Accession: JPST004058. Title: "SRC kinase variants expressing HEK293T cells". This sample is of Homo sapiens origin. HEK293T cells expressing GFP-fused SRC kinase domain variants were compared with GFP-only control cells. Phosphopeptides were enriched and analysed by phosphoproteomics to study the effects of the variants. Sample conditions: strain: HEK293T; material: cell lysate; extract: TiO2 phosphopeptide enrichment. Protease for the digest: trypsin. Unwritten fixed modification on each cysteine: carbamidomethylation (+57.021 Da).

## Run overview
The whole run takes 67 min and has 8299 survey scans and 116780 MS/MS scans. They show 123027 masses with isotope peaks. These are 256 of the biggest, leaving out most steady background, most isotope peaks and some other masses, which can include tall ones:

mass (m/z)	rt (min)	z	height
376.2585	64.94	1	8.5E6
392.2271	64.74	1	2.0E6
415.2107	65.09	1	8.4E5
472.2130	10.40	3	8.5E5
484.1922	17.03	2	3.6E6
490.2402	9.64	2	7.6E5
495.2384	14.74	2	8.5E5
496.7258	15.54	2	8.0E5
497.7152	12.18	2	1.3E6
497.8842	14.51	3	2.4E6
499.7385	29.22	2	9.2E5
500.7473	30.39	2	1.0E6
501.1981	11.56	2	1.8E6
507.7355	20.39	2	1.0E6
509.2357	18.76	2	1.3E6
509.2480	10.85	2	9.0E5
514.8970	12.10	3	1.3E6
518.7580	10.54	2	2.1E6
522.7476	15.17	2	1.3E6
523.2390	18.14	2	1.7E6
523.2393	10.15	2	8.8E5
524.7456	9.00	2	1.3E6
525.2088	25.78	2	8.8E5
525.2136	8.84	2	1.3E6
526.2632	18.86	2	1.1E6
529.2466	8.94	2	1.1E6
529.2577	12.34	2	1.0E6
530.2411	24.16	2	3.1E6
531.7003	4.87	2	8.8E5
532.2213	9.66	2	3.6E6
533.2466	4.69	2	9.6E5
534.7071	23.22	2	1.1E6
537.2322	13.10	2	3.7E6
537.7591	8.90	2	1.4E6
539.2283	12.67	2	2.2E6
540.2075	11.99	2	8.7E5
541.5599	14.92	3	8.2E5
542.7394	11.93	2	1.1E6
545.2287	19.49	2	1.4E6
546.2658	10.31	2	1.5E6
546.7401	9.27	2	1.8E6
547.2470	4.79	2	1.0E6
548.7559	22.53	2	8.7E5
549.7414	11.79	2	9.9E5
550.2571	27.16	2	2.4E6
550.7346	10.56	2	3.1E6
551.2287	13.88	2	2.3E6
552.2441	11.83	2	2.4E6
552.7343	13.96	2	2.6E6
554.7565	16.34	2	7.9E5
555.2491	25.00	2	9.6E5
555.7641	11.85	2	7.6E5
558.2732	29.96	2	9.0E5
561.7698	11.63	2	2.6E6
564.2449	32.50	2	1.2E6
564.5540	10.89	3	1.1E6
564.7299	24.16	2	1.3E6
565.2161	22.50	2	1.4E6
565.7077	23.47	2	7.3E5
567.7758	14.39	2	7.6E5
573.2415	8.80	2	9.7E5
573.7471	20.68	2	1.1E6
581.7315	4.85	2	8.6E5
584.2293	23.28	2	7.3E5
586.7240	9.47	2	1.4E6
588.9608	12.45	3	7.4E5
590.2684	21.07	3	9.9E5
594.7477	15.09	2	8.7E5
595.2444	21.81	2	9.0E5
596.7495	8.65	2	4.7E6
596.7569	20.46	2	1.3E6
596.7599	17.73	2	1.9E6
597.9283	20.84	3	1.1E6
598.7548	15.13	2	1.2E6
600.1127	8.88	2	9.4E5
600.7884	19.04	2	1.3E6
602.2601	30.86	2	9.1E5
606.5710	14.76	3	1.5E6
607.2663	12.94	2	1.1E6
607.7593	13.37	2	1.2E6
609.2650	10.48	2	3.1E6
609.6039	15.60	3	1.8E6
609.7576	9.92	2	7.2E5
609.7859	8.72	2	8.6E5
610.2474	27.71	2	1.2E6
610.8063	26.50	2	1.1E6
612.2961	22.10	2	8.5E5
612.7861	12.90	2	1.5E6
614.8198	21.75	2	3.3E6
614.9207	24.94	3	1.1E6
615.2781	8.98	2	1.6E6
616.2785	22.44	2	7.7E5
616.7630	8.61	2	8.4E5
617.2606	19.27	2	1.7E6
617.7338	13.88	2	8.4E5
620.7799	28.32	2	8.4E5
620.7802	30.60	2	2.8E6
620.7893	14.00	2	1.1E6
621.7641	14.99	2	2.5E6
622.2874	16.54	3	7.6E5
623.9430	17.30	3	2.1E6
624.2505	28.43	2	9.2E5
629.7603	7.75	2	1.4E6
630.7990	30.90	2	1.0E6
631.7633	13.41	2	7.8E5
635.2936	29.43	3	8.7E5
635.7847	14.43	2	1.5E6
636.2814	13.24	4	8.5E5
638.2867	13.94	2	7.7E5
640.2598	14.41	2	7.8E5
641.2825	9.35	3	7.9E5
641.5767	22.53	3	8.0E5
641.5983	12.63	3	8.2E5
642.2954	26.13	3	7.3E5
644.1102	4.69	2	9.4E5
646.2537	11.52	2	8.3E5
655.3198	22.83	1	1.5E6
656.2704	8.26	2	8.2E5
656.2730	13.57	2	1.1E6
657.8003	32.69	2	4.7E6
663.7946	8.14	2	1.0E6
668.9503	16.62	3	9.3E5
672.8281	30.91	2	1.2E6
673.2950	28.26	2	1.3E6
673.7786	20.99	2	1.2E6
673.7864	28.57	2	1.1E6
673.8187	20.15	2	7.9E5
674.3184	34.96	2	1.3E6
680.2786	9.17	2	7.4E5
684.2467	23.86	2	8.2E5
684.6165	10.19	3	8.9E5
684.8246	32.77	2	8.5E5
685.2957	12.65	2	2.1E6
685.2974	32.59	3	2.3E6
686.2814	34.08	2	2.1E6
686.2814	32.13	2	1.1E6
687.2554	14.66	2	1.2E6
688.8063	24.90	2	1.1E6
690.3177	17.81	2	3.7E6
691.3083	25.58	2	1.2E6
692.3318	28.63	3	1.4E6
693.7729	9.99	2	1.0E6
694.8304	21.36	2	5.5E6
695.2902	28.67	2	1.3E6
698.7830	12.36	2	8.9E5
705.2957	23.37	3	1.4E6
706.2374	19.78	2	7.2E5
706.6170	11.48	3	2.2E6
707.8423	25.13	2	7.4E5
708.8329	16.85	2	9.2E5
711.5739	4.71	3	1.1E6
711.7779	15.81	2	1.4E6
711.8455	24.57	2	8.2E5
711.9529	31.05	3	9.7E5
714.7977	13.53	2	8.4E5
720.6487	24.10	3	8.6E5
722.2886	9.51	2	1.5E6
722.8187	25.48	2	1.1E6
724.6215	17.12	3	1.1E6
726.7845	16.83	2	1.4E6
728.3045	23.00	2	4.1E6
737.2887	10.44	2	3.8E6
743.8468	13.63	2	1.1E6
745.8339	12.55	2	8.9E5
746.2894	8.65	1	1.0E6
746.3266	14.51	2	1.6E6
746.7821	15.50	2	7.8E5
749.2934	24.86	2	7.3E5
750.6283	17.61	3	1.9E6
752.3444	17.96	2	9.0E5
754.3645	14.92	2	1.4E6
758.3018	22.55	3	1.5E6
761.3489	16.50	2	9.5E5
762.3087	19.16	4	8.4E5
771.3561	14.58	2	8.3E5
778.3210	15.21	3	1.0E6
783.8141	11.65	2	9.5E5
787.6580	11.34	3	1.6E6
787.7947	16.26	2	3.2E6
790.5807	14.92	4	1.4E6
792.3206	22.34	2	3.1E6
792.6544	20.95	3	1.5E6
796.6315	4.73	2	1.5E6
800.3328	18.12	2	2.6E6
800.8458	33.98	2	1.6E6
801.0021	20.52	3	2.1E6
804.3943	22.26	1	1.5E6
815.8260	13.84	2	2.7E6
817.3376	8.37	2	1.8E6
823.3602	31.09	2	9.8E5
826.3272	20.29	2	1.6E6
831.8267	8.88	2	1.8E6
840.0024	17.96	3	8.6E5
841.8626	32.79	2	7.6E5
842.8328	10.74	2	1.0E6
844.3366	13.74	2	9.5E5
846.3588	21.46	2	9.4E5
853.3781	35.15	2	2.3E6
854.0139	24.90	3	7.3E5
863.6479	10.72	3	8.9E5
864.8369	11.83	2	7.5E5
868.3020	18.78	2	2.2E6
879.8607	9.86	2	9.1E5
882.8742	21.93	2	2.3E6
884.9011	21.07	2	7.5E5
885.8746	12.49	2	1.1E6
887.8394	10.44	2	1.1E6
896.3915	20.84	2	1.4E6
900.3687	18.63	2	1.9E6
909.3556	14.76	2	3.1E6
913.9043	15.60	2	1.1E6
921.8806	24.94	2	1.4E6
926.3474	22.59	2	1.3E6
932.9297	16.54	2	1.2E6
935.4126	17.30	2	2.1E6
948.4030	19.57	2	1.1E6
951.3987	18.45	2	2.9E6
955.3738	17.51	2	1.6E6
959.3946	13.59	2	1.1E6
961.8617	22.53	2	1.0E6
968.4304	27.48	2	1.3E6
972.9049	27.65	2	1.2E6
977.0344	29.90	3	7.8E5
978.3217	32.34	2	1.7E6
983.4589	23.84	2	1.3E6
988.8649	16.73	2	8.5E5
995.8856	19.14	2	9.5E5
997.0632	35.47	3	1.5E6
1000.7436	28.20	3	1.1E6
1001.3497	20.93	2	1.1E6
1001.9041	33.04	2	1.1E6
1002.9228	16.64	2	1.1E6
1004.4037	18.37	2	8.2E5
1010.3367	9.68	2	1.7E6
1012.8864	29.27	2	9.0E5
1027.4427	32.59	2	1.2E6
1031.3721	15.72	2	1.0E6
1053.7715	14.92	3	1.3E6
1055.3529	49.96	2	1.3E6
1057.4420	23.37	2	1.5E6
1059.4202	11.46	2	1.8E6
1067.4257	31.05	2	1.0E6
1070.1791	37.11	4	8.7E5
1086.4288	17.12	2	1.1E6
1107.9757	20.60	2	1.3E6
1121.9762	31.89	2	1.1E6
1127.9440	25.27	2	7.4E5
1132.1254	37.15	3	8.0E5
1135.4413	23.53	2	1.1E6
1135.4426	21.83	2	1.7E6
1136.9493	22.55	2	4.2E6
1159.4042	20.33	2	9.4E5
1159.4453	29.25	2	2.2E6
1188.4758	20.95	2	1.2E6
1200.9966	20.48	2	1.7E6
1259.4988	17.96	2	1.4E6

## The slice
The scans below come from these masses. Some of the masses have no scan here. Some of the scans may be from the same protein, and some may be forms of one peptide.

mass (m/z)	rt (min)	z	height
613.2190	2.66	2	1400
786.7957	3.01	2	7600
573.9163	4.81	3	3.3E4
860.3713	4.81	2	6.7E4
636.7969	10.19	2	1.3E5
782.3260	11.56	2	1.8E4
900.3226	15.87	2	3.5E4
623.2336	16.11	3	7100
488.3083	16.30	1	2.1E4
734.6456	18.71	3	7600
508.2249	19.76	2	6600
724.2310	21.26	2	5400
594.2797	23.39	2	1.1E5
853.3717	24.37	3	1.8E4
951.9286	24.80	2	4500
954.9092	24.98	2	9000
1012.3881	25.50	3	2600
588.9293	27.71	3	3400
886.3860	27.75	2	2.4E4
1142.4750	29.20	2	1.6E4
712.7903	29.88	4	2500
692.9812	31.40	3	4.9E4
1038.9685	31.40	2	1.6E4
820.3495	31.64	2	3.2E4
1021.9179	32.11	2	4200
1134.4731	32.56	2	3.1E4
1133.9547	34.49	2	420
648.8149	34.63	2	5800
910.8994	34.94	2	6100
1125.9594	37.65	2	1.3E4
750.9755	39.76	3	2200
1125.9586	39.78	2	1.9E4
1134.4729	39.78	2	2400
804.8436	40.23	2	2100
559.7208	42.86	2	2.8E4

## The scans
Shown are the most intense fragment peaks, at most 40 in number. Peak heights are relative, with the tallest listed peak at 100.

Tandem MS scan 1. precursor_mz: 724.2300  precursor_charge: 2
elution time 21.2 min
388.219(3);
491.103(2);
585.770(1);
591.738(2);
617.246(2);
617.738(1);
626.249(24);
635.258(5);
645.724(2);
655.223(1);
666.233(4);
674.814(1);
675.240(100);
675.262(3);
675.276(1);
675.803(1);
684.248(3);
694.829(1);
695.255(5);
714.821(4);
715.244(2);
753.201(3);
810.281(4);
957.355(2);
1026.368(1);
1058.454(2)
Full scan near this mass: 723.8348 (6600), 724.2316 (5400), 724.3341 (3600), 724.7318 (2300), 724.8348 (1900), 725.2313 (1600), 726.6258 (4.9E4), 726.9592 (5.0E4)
Ranking:
- S(ph)RS(ph)FDY(ph)NYR	0.60
- S(ph)RS(ph)FDYNY(ph)R	0.30
Too few site-determining ions to place the modification firmly.
Protein: Serine/arginine-rich splicing factor 10 (SRSF10, O75494)
Interpreted peaks under the best match: p-H3PO4 2+ = 675.240, y4 = 695.255, y5 = 810.281, b5 = 753.201, y8-H3PO4 2+ = 591.738, y6 = 957.355, b3 = 491.103, y7-H3PO4 = 1026.368, b5-H3PO4 = 655.223

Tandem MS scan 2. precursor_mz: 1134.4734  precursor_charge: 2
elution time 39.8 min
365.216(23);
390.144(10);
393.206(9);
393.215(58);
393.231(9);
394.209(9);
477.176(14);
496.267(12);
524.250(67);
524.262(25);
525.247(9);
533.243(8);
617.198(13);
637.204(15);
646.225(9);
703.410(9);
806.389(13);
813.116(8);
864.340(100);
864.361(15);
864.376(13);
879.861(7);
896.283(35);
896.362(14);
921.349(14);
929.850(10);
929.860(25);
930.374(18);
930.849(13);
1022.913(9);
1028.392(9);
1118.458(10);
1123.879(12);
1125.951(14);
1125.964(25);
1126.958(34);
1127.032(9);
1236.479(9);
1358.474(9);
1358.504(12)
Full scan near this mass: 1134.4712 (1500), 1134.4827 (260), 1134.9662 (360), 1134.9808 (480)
Ranking:
- QPAIMPGQSYGLEDGSCSY(ph)K	0.90
Protein: Heterogeneous nuclear ribonucleoprotein L (HNRNPL, P14866)
Interpreted peaks: y15 2+ = 864.340, b5-NH3 = 524.250, b4-NH3 = 393.215, y7 = 896.283, p-NH3 2+ = 1125.964, y4 = 637.204, y16-NH3 2+ = 921.349, y3 = 477.176, b8-NH3 = 806.389, y11 = 1358.504, y2 = 390.144, y16 2+ = 929.850

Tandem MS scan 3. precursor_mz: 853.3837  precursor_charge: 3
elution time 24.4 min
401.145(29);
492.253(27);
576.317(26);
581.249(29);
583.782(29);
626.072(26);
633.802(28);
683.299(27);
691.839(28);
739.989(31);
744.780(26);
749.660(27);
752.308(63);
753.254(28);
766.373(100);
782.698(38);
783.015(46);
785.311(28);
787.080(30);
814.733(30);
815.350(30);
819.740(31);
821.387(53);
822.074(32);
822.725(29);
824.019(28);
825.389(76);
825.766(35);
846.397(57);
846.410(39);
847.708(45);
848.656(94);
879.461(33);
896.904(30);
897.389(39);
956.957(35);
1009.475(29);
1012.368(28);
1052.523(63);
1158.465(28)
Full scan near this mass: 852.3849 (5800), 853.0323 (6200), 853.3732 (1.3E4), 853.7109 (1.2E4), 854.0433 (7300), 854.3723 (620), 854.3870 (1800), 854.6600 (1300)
Ranking:
- VNPHKVS(ph)PASSVDS(ph)NIPSSQGYK	0.25
- VNPHKVSPASS(ph)VDS(ph)NIPSSQGYK	0.10
- VNPHKVS(ph)PASS(ph)VDSNIPSSQGYK	0.10
- VNPHKVSPAS(ph)SVDS(ph)NIPSSQGYK	0.05
- something unlisted	0.50
Too few site-determining ions to place the modification firmly.
Protein: AF4/FMR2 family member 4 (AFF4, Q9UHB7), if the peptide is right
Interpreted peaks under the best match: y7 = 766.373, p-NH3 3+ = 847.708, y8 = 879.461, b16 2+ = 896.904, b11-H2O 2+ = 583.782, b12-NH3 2+ = 633.802, b5 = 576.317

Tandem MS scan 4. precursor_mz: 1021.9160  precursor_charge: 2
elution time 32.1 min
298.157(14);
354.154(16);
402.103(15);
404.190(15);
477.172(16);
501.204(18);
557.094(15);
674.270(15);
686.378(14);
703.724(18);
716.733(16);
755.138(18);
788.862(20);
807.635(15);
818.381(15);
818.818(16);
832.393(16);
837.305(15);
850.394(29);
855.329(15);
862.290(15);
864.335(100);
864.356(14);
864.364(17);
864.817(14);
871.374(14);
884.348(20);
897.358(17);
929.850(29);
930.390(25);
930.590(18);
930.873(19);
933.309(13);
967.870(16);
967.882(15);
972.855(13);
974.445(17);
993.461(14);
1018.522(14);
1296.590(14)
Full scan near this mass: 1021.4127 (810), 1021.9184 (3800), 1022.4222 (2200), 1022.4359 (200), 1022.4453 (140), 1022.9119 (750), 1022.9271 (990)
Ranking:
- AIMPGQSYGLEDGSCS(ph)YK	0.20
- AIMPGQSYGLEDGS(ph)CSYK	0.15
- AIMPGQSYGLEDGSCSY(ph)K	0.15
- AIMPGQSY(ph)GLEDGSCSYK	0.10
- something unlisted	0.40
Too few site-determining ions to place the modification firmly.
Protein: Heterogeneous nuclear ribonucleoprotein L (HNRNPL, P14866), if the peptide is right
Interpreted peaks under the best match: y15 2+ = 864.335, y16 2+ = 929.850, y3 = 477.172, y12-H3PO4 2+ = 674.270, y15-H2O 2+ = 855.329, b10 = 1018.522, b3-H2O = 298.157

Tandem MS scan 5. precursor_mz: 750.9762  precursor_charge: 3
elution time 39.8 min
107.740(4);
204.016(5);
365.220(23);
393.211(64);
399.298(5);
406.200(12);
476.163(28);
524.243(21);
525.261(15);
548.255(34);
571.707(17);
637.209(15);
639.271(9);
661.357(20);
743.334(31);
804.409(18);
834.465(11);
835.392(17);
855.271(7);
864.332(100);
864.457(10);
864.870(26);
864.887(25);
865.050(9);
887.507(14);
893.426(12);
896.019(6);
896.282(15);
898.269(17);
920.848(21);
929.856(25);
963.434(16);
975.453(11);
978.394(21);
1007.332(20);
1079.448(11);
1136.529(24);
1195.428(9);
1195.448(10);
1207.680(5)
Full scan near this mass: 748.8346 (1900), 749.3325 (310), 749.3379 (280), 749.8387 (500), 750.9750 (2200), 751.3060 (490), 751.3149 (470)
Relative to scan 2, the neutral mass is about 17.03 Da lighter. The peaks in common include that scan's y4, y7, y15 2+ and y16 2+.
Ranking:
- (pyro)-QPAIMPGQSYGLEDGSCSY(ph)K	0.90
Protein: Heterogeneous nuclear ribonucleoprotein L (HNRNPL, P14866)
Interpreted peaks: y15 2+ = 864.332, b4 = 393.211, y16 2+ = 929.856, b5 = 524.243, y16-H2O 2+ = 920.848, y8-H2O = 1007.332, y4 = 637.209, y7 = 896.282, b9 = 893.426, y10 = 1195.428

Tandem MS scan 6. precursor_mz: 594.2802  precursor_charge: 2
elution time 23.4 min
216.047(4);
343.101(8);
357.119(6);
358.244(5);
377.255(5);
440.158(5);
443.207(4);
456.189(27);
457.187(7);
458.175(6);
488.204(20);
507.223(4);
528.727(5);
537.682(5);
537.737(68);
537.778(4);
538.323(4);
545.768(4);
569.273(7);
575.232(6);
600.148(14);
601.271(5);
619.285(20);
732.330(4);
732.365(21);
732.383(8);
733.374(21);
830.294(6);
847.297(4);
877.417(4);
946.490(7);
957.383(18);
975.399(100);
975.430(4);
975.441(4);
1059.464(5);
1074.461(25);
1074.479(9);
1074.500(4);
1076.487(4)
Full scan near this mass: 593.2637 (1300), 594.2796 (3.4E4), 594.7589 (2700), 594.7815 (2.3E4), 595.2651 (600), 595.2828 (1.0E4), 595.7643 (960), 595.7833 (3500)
Ranking:
- IVY(ph)LY(ph)TKK	0.99
Protein: Large ribosomal subunit protein eL34 (RPL34, P49207)
Interpreted peaks: y6 = 975.399, y7 2+ = 537.737, b3 = 456.189, y7 = 1074.461, y5 = 732.365, y6 2+ = 488.204, y4 = 619.285, y6-H2O = 957.383, internal Y(ph)LY(ph) = 600.148, b4 = 569.273, internal Y(ph)L = 357.119, y4-H2O = 601.271, y7-H2O 2+ = 528.727, y3-H2O = 358.244

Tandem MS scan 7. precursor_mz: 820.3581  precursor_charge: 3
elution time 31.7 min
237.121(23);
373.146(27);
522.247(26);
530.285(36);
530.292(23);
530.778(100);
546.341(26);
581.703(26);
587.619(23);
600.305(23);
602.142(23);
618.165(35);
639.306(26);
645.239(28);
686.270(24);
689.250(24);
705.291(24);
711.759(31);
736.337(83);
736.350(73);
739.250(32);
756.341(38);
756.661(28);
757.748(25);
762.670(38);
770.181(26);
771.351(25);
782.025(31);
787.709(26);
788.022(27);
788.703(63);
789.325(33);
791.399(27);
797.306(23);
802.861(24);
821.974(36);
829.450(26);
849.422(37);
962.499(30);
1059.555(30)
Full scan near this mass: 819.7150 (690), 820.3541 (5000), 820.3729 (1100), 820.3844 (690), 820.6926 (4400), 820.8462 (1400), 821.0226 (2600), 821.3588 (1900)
Ranking:
- S(ph)SKLSDTTEY(ph)QPILSSYSHR	0.30
- SSKLS(ph)DTTEY(ph)QPILSSYSHR	0.25
- SS(ph)KLSDTTEY(ph)QPILSSYSHR	0.15
- something unlisted	0.30
Too few site-determining ions to place the modification firmly.
Protein: Regulation of nuclear pre-mRNA domain-containing protein 2 (RPRD2, Q5VT52), if the peptide is right
Interpreted peaks under the best match: y6 = 736.337, y7 = 849.422, y9 2+ = 530.285, y9 = 1059.555, y8 = 962.499, y12-H2O 2+ = 771.351, b6-H3PO4 = 600.305, b13-NH3 2+ = 797.306

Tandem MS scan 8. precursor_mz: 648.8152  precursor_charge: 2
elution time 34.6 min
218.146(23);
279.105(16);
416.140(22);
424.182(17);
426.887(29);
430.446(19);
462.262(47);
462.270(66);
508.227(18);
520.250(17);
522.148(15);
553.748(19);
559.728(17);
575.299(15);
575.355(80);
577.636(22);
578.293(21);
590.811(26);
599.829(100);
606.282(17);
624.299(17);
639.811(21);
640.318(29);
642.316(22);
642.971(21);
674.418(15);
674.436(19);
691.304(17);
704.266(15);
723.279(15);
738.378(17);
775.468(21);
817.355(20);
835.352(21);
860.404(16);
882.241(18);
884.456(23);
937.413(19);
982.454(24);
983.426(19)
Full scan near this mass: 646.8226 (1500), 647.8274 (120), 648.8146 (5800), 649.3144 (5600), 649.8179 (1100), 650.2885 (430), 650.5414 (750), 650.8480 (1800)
Ranking:
- (pyro)-QKS(ph)DTVLFPAK	0.99
Protein: Protein DBF4 homolog A (DBF4, Q9UBU7)
Interpreted peaks: p-H3PO4 2+ = 599.829, y5 = 575.355, y4 = 462.270, p-H2O 2+ isotope = 640.318, y2 = 218.146, b8-H3PO4 = 884.456, y7 = 775.468, p-H2O 2+ = 639.811, b7 = 835.352, b7-H2O = 817.355, b4-H3PO4 = 424.182, b6-H3PO4 = 624.299, y9-H2O 2+ = 520.250, b4 = 522.148, b6-H2O = 704.266, y6 = 674.418

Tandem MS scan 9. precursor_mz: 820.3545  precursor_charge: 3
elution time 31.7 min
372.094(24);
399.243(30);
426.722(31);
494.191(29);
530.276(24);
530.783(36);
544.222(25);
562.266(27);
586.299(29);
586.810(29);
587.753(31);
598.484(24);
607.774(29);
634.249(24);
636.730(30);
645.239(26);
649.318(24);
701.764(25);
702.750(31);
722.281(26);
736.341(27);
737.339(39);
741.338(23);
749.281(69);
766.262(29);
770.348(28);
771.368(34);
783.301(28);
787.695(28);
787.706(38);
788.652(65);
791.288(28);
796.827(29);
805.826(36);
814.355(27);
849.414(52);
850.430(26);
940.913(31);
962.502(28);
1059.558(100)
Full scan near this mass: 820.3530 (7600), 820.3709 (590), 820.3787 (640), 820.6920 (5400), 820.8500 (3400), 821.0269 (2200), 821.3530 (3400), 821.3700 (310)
Ranking:
- S(ph)SKLSDTTEY(ph)QPILSSYSHR	0.25
- SSKLS(ph)DTTEY(ph)QPILSSYSHR	0.20
- SS(ph)KLSDTTEY(ph)QPILSSYSHR	0.10
- S(ph)SKLS(ph)DTTEYQPILSSYSHR	0.10
- something unlisted	0.35
Too few site-determining ions to place the modification firmly.
Protein: Regulation of nuclear pre-mRNA domain-containing protein 2 (RPRD2, Q5VT52), if the peptide is right
Interpreted peaks under the best match: y9 = 1059.558, b12 2+ = 749.281, y7 = 849.414, b13 2+ = 805.826, b10 2+ = 636.730, b13-H2O 2+ = 796.827, p-H3PO4 3+ = 787.695, y8 = 962.502, y4 = 562.266, y6 = 736.341, p-H2O 3+ = 814.355, y9 2+ = 530.276

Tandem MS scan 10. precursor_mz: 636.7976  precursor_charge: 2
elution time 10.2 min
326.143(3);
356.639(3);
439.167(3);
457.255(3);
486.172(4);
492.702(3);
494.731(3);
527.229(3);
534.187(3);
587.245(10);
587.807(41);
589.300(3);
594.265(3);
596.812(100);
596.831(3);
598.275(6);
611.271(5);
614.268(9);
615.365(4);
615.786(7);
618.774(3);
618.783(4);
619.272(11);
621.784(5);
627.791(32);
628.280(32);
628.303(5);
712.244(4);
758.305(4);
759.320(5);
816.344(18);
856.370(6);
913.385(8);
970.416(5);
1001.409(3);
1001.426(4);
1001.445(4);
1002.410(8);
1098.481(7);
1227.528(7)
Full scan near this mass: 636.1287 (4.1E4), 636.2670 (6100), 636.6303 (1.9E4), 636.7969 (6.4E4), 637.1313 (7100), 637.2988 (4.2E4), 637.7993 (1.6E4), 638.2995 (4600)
Ranking: none found

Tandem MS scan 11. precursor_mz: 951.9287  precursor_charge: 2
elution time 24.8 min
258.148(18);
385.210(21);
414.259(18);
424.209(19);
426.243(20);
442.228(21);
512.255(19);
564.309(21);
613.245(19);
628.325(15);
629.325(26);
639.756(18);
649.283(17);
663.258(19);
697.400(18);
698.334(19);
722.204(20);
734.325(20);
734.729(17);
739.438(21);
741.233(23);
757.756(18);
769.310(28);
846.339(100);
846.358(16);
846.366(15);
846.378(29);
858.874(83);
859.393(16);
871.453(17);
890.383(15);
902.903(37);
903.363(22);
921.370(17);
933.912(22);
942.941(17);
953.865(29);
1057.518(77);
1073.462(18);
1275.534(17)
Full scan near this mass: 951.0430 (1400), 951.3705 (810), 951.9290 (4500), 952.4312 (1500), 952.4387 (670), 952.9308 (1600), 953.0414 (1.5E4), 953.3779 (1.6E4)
Ranking:
- VSPASSVDSNIPSSQGY(ph)K	0.75
- VSPASSVDSNIPS(ph)SQGYK	0.10
- VSPASSVDSNIPSS(ph)QGYK	0.05
Too few site-determining ions to place the modification firmly.
Protein: AF4/FMR2 family member 4 (AFF4, Q9UHB7)
Interpreted peaks under the best match: y7 = 846.339, y16 2+ = 858.874, b11 = 1057.518, b5 = 442.228, internal IPSS = 385.210, y9 = 1073.462, y11 = 1275.534, b7 = 628.325

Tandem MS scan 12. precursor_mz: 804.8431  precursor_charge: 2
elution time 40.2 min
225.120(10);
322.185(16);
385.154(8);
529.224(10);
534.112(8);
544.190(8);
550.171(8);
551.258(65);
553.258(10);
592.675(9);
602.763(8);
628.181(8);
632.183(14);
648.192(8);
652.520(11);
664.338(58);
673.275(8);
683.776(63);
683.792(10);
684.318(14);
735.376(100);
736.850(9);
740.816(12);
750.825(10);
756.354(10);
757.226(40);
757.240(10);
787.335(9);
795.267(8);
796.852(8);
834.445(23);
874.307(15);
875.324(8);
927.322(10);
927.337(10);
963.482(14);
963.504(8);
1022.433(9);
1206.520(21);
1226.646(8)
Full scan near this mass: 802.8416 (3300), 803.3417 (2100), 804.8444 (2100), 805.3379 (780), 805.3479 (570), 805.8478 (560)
Ranking:
- EICY(ph)EVALNDFR	0.99
Protein: Isoform 3 of Kinesin-like protein KIF1B (KIF1B, O60333-3)
Interpreted peaks: y6 = 735.376, y4 = 551.258, y10 2+ = 683.776, y5 = 664.338, b5-H2O = 757.226, y7 = 834.445, y9 = 1206.520, y2 = 322.185, b6 = 874.307, y8 = 963.482, b7-H2O = 927.337, b2-H2O = 225.120, b4-H2O = 628.181, b3-H2O = 385.154

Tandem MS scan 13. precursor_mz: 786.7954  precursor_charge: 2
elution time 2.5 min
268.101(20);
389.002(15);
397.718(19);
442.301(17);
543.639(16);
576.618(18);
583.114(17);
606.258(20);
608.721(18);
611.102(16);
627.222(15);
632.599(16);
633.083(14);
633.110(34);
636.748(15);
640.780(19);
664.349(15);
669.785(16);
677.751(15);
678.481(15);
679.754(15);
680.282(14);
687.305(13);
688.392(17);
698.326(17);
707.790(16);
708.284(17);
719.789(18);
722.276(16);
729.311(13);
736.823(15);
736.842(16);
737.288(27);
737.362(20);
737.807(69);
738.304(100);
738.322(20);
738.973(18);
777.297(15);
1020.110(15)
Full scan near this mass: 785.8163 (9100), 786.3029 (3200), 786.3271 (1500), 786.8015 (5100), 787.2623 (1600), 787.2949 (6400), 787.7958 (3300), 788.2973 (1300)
Ranking: none found

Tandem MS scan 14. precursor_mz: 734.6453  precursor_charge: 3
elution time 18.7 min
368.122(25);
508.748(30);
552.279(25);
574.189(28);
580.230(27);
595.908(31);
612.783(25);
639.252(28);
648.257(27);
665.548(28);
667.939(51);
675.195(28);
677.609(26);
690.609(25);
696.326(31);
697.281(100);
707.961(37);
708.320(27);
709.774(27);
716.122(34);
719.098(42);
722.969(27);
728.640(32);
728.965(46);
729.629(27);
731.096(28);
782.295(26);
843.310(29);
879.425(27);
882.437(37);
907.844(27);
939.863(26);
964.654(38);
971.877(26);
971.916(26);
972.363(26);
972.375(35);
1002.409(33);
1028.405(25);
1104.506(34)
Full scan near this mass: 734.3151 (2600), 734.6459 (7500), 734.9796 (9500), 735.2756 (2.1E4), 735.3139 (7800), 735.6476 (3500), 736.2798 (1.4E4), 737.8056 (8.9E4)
Ranking:
- LSSEHY(ph)SSQSHGNSMTELK	0.30
- something unlisted	0.70
Protein: AF4/FMR2 family member 4 (AFF4, Q9UHB7), if the peptide is right
Interpreted peaks: y17 3+ = 667.939, p-NH3 3+ = 728.965, b17 2+ isotope = 972.375, p-H2O 3+ = 728.640, y9 2+ = 508.748, y8 = 879.425, b17 2+ = 971.877, b14-H2O 2+ = 782.295, b18 2+ = 1028.405

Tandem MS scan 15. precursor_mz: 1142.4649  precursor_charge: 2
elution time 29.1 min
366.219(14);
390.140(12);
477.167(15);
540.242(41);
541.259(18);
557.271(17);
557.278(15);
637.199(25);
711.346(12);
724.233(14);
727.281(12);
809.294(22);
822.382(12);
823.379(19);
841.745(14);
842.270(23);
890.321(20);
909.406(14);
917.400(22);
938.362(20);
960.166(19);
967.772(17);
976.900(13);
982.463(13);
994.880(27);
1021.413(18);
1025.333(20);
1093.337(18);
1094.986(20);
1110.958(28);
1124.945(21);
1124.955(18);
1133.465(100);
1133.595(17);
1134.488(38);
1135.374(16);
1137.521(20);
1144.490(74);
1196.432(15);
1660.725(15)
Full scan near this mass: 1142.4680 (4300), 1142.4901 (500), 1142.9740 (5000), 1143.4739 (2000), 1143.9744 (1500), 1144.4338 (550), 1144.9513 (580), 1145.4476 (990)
Relative to scan 2, this peptide measures about 15.98 Da heavier. Recurring here: scan 2's y2, y3 and y4.
Ranking:
- QPAIM(ox)PGQSYGLEDGSCSY(ph)K	0.75
- QPAIM(ox)PGQSYGLEDGSCS(ph)YK	0.10
- something unlisted	0.15
Too few site-determining ions to place the modification firmly.
Protein: Heterogeneous nuclear ribonucleoprotein L (HNRNPL, P14866)
Interpreted peaks under the best match: p-H2O 2+ = 1133.465, b5-NH3 = 540.242, y4 = 637.199, y8 = 1025.333, y3 = 477.167, b5 = 557.278, b9-NH3 = 909.406, y5 = 724.233, y2 = 390.140, b7 = 711.346, b8-NH3 = 822.382

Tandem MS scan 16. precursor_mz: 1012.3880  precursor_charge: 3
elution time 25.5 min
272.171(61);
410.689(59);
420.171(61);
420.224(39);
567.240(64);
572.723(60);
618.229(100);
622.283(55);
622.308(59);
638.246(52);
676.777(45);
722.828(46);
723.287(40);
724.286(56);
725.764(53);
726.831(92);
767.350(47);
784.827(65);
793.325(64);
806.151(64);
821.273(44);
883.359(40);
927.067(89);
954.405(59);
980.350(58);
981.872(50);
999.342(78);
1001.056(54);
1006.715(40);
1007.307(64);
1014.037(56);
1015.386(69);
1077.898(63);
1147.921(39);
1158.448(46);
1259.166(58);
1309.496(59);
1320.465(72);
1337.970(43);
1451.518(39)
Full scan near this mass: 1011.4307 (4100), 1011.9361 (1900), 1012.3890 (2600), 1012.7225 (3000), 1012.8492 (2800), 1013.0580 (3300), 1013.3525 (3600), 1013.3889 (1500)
Ranking:
- SSSSASSEASETCQSVSECSS(ph)PTSDWSK	0.50
- SSSSASSEASETCQSVSECS(ph)SPTSDWSK	0.25
- SSSSASSEASETCQSVS(ph)ECSSPTSDWSK	0.10
- something unlisted	0.15
Too few site-determining ions to place the modification firmly.
Protein: Protein MTSS 2 (MTSS2, Q765P7)
Interpreted peaks under the best match: y18 2+ = 1077.898, b5 = 420.171, y7 2+ = 410.689, y5 = 622.283, y12 2+ = 725.764, y12-H3PO4 2+ = 676.777, p-NH3 3+ = 1006.715, b8 = 723.287, y3 = 420.224, y20-H2O 2+ = 1147.921

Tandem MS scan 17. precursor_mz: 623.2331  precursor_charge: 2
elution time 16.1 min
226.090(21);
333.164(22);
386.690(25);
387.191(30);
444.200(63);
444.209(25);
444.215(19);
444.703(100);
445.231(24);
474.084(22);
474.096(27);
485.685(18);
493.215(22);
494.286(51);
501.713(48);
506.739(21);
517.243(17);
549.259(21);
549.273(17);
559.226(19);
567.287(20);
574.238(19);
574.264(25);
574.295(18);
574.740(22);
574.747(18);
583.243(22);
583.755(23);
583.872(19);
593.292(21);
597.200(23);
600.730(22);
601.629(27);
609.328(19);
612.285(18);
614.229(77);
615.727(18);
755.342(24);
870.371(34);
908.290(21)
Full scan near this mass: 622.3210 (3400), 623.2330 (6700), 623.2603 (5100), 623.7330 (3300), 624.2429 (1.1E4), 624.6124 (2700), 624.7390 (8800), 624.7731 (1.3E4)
Ranking:
- Y(ph)DDYDRYR	0.99
Protein: Serine/arginine-rich splicing factor 10 (SRSF10, O75494)
Interpreted peaks: p-H2O 2+ = 614.229, y6 2+ = 444.200, y3 = 494.286, y7 2+ = 501.713, y6-NH3 = 870.371, b3 = 474.096, y5 2+ = 386.690, y5-NH3 = 755.342, p-H3PO4 2+ isotope = 574.740, b6 = 908.290, p-H3PO4 2+ = 574.238

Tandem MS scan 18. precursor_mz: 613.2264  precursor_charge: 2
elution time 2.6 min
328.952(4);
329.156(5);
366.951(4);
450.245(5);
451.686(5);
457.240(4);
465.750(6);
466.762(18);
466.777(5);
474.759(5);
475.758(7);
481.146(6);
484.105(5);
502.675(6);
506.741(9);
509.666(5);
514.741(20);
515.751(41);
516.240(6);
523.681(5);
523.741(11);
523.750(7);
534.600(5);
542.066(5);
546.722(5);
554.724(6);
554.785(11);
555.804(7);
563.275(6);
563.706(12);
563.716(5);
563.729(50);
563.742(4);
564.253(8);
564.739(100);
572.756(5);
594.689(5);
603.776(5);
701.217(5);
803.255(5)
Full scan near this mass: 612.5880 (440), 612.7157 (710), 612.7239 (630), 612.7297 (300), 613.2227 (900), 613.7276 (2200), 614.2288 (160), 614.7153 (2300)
Ranking:
- GRDS(ph)PY(ph)QSR	0.30
- GRDSPY(ph)QS(ph)R	0.15
- GRDS(ph)PYQS(ph)R	0.10
- something unlisted	0.45
Too few site-determining ions to place the modification firmly.
Protein: Serine/arginine-rich splicing factor 9 (SRSF9, Q13242), if the peptide is right
Interpreted peaks under the best match: b3 = 329.156

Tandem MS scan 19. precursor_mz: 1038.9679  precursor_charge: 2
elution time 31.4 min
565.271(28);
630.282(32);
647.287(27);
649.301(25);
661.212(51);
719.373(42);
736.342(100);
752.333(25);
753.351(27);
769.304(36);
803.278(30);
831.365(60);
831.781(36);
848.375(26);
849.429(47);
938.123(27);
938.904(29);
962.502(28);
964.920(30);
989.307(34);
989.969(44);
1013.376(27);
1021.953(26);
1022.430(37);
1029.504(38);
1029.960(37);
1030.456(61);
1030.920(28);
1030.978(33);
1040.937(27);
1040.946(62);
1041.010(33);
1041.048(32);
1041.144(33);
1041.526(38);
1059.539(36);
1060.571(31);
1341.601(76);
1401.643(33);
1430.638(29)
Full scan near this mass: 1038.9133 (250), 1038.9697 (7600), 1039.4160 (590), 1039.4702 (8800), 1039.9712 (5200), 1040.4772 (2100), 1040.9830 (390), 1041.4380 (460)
Ranking:
- LSDTTEY(ph)QPILSSYSHR	0.90
Protein: Regulation of nuclear pre-mRNA domain-containing protein 2 (RPRD2, Q5VT52)
Interpreted peaks: y6 = 736.342, b11 = 1341.601, p-NH3 2+ = 1030.456, y7 = 849.429, p-H3PO4 2+ = 989.969, p-H2O 2+ = 1029.960, y9 = 1059.539, y15 2+ = 938.904, y11 = 1430.638, y8 = 962.502, b6 = 647.287, y5 = 649.301

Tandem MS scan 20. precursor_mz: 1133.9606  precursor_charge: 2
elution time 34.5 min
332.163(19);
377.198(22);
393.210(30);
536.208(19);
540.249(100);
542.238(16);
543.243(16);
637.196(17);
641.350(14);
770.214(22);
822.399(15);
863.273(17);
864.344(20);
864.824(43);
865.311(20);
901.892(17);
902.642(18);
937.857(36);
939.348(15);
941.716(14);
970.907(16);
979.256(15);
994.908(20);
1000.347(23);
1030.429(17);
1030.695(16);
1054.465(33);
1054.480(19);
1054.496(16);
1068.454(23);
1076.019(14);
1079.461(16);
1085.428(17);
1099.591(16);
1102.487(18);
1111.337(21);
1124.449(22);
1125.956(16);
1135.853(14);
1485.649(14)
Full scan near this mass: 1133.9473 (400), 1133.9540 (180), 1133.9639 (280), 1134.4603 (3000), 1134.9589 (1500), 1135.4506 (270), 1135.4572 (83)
Ranking:
- (pyro)-QPAIM(ox)PGQSYGLEDGS(ph)CSYK	0.20
- (pyro)-QPAIM(ox)PGQSYGLEDGSCS(ph)YK	0.20
- (pyro)-QPAIM(ox)PGQSYGLEDGSCSY(ph)K	0.10
- (pyro)-QPAIM(ox)PGQSY(ph)GLEDGSCSYK	0.05
- something unlisted	0.45
Too few site-determining ions to place the modification firmly.
Protein: Heterogeneous nuclear ribonucleoprotein L (HNRNPL, P14866), if the peptide is right
Interpreted peaks under the best match: b5 = 540.249, y16 2+ = 937.857, b10-H2O = 1054.465, b4 = 393.210, y15 2+ = 864.344, internal AIM(ox) = 332.163

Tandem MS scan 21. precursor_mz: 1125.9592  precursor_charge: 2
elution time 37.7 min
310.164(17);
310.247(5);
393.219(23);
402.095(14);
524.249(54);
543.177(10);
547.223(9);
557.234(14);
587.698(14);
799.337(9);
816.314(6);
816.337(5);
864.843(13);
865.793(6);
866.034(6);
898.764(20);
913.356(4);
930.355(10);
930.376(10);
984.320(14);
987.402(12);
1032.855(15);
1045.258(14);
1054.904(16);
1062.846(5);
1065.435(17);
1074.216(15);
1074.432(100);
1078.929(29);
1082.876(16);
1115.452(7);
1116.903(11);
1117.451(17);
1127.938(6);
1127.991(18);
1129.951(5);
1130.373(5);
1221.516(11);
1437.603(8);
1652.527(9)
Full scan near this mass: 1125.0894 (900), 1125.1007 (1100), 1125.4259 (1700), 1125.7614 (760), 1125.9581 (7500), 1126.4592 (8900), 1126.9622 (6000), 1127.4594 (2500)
Ranking:
- (pyro)-QPAIMPGQS(ph)YGLEDGSCSYK	0.55
- (pyro)-QPAIMPGQSY(ph)GLEDGSCSYK	0.35
Too few site-determining ions to place the modification firmly.
Protein: Heterogeneous nuclear ribonucleoprotein L (HNRNPL, P14866)
Interpreted peaks under the best match: b5 = 524.249, p-NH3 2+ = 1117.451, y4 = 557.234, y10 = 1115.452, y7 = 816.314

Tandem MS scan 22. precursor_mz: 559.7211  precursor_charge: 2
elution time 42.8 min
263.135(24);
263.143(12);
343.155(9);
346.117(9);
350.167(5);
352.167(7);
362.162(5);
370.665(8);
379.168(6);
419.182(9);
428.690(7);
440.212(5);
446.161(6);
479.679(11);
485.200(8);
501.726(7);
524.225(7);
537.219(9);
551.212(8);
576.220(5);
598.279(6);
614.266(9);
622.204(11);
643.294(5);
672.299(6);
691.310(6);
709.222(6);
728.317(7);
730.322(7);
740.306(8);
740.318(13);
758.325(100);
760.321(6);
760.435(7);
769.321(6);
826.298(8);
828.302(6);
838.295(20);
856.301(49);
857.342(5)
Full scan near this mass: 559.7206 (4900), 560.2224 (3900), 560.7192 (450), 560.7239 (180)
Ranking:
- GS(ph)PHYFSPF	0.85
- something unlisted	0.15
Protein: Serine/arginine-rich splicing factor 9 (SRSF9, Q13242)
Interpreted peaks: b7-H3PO4 = 758.325, b7 = 856.301, b7-H2O = 838.295, y2 = 263.143, b5 = 622.204, p-NH3 2+ = 551.212, b5-H3PO4 = 524.225, a7 = 828.302, y3 = 350.167

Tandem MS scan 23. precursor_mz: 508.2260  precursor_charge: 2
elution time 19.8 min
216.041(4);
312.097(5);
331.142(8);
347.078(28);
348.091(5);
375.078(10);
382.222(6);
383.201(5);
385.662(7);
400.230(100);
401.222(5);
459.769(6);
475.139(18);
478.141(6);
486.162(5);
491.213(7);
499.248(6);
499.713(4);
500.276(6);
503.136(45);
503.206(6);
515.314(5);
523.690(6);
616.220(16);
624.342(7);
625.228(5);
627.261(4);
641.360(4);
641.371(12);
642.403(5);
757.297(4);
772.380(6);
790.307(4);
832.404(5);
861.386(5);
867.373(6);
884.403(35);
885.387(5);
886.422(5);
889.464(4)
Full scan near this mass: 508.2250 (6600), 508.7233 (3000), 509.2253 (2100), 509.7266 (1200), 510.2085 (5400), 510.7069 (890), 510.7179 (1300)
Ranking:
- MY(ph)QIPQR	0.99
Protein: Isoform 3 of Kinesin-like protein KIF1B (KIF1B, O60333-3)
Interpreted peaks: y3 = 400.230, b3 = 503.136, y6 = 884.403, a3 = 475.139, b4 = 616.220, y5 = 641.371, b2 = 375.078, y5-NH3 = 624.342, y3-H2O = 382.222, y6-NH3 = 867.373, y3-NH3 = 383.201, p-NH3 2+ = 499.713, imm Y(ph) = 216.041

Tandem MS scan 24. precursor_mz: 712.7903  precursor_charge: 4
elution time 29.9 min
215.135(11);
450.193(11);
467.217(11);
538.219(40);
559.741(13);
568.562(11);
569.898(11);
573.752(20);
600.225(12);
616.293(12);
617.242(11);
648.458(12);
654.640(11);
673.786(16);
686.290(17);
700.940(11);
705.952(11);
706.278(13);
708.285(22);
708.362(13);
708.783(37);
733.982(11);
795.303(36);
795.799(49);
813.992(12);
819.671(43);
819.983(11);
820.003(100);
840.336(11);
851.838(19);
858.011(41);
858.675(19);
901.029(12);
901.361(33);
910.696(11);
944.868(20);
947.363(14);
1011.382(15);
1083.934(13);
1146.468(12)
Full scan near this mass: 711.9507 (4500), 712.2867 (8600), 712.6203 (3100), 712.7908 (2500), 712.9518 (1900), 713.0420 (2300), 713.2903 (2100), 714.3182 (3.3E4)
Ranking: unidentified

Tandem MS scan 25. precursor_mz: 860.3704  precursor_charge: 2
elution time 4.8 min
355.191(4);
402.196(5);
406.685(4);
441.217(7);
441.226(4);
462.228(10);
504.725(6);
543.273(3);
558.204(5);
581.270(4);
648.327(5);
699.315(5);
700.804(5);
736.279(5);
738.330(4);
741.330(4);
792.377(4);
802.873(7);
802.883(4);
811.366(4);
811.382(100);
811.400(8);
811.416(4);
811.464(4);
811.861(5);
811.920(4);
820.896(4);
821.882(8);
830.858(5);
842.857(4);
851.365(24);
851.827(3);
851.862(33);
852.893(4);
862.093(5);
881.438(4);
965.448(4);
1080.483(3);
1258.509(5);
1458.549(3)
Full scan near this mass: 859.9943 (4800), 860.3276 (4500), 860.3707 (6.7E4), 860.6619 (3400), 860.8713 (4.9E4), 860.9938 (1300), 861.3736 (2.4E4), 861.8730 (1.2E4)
Ranking:
- RTNS(ph)TGGSSGSSVGGGSGK	0.65
- RT(ph)NSTGGSSGSSVGGGSGK	0.15
- RTNST(ph)GGSSGSSVGGGSGK	0.05
- something unlisted	0.15
Too few site-determining ions to place the modification firmly.
Protein: ELKS/Rab6-interacting/CAST family member 1 (ERC1, Q8IUD2)
Interpreted peaks under the best match: p-H3PO4 2+ = 811.382, p-H2O 2+ isotope = 851.862, p-H2O 2+ = 851.365, y6 = 462.228, b4-H3PO4 = 441.217, b13 = 1258.509, b7-H2O = 736.279, y8 = 648.327, b18-H3PO4 2+ = 738.330, y10 = 792.377, y14 = 1080.483

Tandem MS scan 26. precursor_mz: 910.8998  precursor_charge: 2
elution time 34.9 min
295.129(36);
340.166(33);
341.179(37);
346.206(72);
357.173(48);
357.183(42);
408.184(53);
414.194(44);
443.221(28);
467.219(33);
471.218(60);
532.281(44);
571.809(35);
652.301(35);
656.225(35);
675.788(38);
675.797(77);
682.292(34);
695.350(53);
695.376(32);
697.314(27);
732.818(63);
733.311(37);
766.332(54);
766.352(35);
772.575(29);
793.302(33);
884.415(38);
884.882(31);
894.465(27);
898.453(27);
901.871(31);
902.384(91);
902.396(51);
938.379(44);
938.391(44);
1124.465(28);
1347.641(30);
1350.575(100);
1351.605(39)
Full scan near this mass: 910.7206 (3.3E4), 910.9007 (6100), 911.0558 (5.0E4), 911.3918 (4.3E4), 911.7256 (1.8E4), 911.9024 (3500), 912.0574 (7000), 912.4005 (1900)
Ranking:
- EINNPESVY(ph)YWAQK	0.98
Protein: Deoxyhypusine synthase (DHPS, P49366)
Interpreted peaks: y10 = 1350.575, p-NH3 2+ = 902.384, y3 = 346.206, y11 2+ = 732.818, b4 = 471.218, b7-H2O = 766.332, y5 = 695.350, b3 = 357.173, y4 = 532.281, y6 = 938.379, y10 2+ = 675.788, internal PESVY(ph) = 656.225, a4 = 443.221, y8 = 1124.465, b6 = 697.314

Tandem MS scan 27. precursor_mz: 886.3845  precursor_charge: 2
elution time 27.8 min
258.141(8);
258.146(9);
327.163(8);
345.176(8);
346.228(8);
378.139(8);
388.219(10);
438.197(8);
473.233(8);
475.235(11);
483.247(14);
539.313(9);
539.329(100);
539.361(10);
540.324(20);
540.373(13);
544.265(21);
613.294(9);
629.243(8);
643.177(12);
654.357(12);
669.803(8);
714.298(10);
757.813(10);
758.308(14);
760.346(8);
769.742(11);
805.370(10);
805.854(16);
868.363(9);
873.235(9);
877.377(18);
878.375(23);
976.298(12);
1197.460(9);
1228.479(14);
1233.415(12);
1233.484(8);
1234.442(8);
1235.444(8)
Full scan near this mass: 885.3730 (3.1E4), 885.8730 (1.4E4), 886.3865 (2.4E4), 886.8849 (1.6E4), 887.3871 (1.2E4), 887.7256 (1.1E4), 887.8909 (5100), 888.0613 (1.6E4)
Ranking:
- SGISQASEY(ph)DDPPGLR	0.90
Protein: CCR4-NOT transcription complex subunit 1 (CNOT1, A5YKK6)
Interpreted peaks: y5 = 539.329, b6 = 544.265, p-H2O 2+ = 877.377, y14-NH3 2+ = 805.854, y13 2+ isotope = 758.308, y10 = 1228.479, b11 = 1233.415, y6 = 654.357, y13 2+ = 757.813, y12 2+ = 714.298, b7-H2O = 613.294, b3 = 258.146, b4 = 345.176, b5 = 473.233, b8 = 760.346, b4-H2O = 327.163

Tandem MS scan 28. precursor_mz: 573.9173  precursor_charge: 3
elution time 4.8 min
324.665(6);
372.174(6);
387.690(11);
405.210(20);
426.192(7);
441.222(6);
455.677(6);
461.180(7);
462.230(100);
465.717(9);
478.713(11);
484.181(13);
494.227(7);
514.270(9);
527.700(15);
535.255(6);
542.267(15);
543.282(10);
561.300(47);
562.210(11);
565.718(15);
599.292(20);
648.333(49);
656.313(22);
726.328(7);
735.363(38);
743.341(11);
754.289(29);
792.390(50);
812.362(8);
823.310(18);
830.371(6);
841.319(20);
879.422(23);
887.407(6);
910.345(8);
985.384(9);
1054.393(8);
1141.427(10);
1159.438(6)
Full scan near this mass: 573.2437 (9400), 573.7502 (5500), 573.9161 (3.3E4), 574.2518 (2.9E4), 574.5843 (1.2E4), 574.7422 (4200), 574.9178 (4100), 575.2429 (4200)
Ranking:
- RTNS(ph)TGGSSGSSVGGGSGK	0.60
- RT(ph)NSTGGSSGSSVGGGSGK	0.20
- RTNST(ph)GGSSGSSVGGGSGK	0.15
Too few site-determining ions to place the modification firmly.
Protein: ELKS/Rab6-interacting/CAST family member 1 (ERC1, Q8IUD2)
Interpreted peaks under the best match: y6 = 462.230, y10 = 792.390, y8 = 648.333, y7 = 561.300, y9 = 735.363, b7 = 754.289, y11 = 879.422, b7-H3PO4 = 656.313, b6-H3PO4 = 599.292, y5 = 405.210, b8 = 841.319, b8-H2O = 823.310, b5-H3PO4 = 542.267, b11-H2O 2+ = 527.700, b10-H2O 2+ = 484.181, y10-H2O 2+ = 387.690, b8-H3PO4 = 743.341, y7-H2O = 543.282, b12-H2O = 1141.427, b10 = 985.384, b11-H2O = 1054.393, b9-H2O = 910.345, b12 = 1159.438, b9-H3PO4 = 830.371, b8-H3PO4 2+ = 372.174, b4-H3PO4 = 441.222, b9-H2O 2+ = 455.677, b10-H3PO4 = 887.407, y8 2+ = 324.665

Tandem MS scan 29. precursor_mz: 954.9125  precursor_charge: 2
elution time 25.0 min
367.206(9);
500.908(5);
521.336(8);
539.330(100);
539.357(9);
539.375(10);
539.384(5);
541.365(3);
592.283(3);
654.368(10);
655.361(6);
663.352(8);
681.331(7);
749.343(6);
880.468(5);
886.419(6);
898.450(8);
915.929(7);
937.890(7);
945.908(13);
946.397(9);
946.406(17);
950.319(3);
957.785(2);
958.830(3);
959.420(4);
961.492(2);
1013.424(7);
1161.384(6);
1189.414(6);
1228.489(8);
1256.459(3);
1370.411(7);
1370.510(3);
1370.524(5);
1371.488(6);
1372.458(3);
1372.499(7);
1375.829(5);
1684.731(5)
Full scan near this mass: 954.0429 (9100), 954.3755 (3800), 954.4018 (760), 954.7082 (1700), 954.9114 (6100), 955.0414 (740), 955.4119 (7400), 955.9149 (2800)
Against scan 27, the neutral mass is about 137.06 Da heavier. Recurring here: that scan's y5, y6 and y10. Shifted by that mass: that scan's b6 to 681.331 (b7 here).
Ranking:
- HSGISQASEY(ph)DDPPGLR	0.60
- HSGISQAS(ph)EYDDPPGLR	0.10
- something unlisted	0.30
Too few site-determining ions to place the modification firmly.
Protein: CCR4-NOT transcription complex subunit 1 (CNOT1, A5YKK6), if the peptide is right
Interpreted peaks under the best match: y5 = 539.330, p-H2O 2+ isotope = 946.406, p-H2O 2+ = 945.908, y6 = 654.368, p-NH3 2+ = 946.397, y10 = 1228.489, b7 = 681.331, y15 = 1684.731, b6-H2O = 592.283, b12 = 1370.510

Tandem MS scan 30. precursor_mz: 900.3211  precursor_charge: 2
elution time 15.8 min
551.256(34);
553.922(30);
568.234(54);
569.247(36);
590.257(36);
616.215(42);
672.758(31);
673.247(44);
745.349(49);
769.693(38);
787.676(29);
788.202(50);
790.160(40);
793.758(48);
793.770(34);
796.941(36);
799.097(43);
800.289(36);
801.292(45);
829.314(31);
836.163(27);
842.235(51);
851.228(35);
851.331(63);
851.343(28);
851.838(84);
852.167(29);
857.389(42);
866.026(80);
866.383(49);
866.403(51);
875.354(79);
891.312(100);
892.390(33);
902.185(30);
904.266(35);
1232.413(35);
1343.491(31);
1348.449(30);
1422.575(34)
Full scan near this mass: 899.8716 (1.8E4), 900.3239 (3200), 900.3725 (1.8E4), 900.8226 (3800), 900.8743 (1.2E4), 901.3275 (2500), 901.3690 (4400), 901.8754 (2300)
Ranking:
- NVY(ph)SSSRY(ph)DDYDR	0.40
- NVY(ph)SSS(ph)RYDDYDR	0.15
- NVY(ph)SS(ph)SRYDDYDR	0.15
- NVY(ph)S(ph)SSRYDDYDR	0.10
- something unlisted	0.20
Too few site-determining ions to place the modification firmly.
Protein: Serine/arginine-rich splicing factor 10 (SRSF10, O75494), if the peptide is right
Interpreted peaks under the best match: p-H2O 2+ = 891.312, p-H3PO4 2+ isotope = 851.838, p-H3PO4 2+ = 851.331, y4 = 568.234, y11 2+ = 793.758, b9 = 1232.413, y10 = 1343.491

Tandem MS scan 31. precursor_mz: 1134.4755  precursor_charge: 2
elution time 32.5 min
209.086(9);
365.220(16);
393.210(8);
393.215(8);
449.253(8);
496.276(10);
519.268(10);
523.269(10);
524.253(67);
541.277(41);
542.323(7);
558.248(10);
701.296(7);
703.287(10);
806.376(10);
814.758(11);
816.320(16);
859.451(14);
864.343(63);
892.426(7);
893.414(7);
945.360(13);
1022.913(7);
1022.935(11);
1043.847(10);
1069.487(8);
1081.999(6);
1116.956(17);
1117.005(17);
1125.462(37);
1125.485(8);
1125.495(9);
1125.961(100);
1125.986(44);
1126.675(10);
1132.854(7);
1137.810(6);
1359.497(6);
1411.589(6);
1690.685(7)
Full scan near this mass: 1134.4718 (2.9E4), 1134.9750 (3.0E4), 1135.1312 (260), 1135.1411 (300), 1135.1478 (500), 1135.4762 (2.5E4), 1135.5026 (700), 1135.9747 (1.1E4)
Ranking:
- QPAIMPGQSY(ph)GLEDGSCSYK	0.85
- something unlisted	0.15
Protein: Heterogeneous nuclear ribonucleoprotein L (HNRNPL, P14866)
Interpreted peaks: p-NH3 2+ = 1125.961, b5-NH3 = 524.253, y15 2+ = 864.343, b5 = 541.277, p-H2O 2+ = 1125.462, y7 = 816.320, y8 = 945.360, b8-NH3 = 806.376, y10 2+ = 558.248, b5-H2O = 523.269, b4-NH3 = 393.215, b9-NH3 = 893.414, y6 = 701.296, b9-H2O = 892.426

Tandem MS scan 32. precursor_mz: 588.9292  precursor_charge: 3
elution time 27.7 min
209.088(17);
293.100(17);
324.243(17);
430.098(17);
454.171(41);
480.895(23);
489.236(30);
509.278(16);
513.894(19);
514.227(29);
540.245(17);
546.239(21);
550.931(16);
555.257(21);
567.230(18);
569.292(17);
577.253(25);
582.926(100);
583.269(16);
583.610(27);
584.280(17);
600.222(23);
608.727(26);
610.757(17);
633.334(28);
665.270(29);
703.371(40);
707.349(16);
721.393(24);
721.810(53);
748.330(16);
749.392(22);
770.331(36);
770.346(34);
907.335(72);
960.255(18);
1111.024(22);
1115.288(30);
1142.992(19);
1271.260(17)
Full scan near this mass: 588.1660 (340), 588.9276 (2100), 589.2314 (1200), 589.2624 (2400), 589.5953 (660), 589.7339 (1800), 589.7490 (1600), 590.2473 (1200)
Ranking:
- QPPLLGDHPAEY(ph)GGPH	0.80
- something unlisted	0.20
Protein: Heterogeneous nuclear ribonucleoprotein L (HNRNPL, P14866), if the peptide is right
Interpreted peaks: p-H2O 3+ = 582.926, y8 = 907.335, y13 2+ = 721.810, y8 2+ = 454.171, b7-H2O = 703.371, y14 2+ = 770.331, y14 3+ isotope = 514.227, y12 2+ = 665.270, internal PLLGDH = 633.334, y11 2+ = 608.727, b7 = 721.393, y14 3+ = 513.894, b11-H2O 2+ = 569.292

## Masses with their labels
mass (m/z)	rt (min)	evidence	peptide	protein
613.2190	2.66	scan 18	GRDS(ph)PY(ph)QSR (only a guess)	SRSF9, if the peptide is right
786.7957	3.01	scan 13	unknown	-
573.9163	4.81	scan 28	RTNS(ph)TGGSSGSSVGGGSGK (site uncertain)	ERC1
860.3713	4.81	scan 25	RTNS(ph)TGGSSGSSVGGGSGK (site uncertain)	ERC1
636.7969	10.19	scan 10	unknown	-
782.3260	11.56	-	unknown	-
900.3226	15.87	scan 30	NVY(ph)SSSRY(ph)DDYDR (only a guess)	SRSF10, if the peptide is right
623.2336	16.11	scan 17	Y(ph)DDYDRYR	SRSF10
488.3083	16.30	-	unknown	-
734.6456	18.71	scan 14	LSSEHY(ph)SSQSHGNSMTELK (only a guess)	AFF4, if the peptide is right
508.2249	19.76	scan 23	MY(ph)QIPQR	KIF1B
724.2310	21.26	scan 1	S(ph)RS(ph)FDY(ph)NYR (site uncertain)	SRSF10
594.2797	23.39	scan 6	IVY(ph)LY(ph)TKK	RPL34
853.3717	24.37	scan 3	VNPHKVS(ph)PASSVDS(ph)NIPSSQGYK (only a guess)	AFF4, if the peptide is right
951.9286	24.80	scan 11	VSPASSVDSNIPSSQGY(ph)K (site uncertain)	AFF4
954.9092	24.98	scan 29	HSGISQASEY(ph)DDPPGLR (uncertain)	CNOT1, if the peptide is right
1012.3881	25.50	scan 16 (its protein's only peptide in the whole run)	SSSSASSEASETCQSVSECSS(ph)PTSDWSK (site uncertain)	MTSS2 (rests on one peptide)
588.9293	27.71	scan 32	QPPLLGDHPAEY(ph)GGPH (uncertain)	HNRNPL, if the peptide is right
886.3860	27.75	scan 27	SGISQASEY(ph)DDPPGLR	CNOT1
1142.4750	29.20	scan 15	QPAIM(ox)PGQSYGLEDGSCSY(ph)K (site uncertain)	HNRNPL
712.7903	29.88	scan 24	unknown	-
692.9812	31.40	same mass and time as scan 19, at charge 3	LSDTTEY(ph)QPILSSYSHR	RPRD2
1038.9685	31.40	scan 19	LSDTTEY(ph)QPILSSYSHR	RPRD2
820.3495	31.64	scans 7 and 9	S(ph)SKLSDTTEY(ph)QPILSSYSHR (only a guess)	RPRD2, if the peptide is right
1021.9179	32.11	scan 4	AIMPGQSYGLEDGSCS(ph)YK (only a guess)	HNRNPL, if the peptide is right
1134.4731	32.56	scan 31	QPAIMPGQSY(ph)GLEDGSCSYK	HNRNPL
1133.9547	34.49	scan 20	(pyro)-QPAIM(ox)PGQSYGLEDGS(ph)CSYK (only a guess)	HNRNPL, if the peptide is right
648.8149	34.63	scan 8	(pyro)-QKS(ph)DTVLFPAK	DBF4
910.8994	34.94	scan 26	EINNPESVY(ph)YWAQK	DHPS
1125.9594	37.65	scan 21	(pyro)-QPAIMPGQS(ph)YGLEDGSCSYK (site uncertain)	HNRNPL
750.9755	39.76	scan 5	(pyro)-QPAIMPGQSYGLEDGSCSY(ph)K	HNRNPL
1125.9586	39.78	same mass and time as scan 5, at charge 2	(pyro)-QPAIMPGQSYGLEDGSCSY(ph)K	HNRNPL
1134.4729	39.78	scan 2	QPAIMPGQSYGLEDGSCSY(ph)K	HNRNPL
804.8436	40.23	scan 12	EICY(ph)EVALNDFR	KIF1B
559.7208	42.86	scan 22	GS(ph)PHYFSPF	SRSF9

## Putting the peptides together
- Scans 1 and 17: 2 peptides of Serine/arginine-rich splicing factor 10 (SRSF10, O75494). These scans cover residues 110-117 and 131-139 of its 262 residues. Scan 30 may belong here too.
- Scans 12 and 23: 2 peptides of Isoform 3 of Kinesin-like protein KIF1B (KIF1B, O60333-3). These scans cover residues 714-720 and 742-753 of its 1153 residues.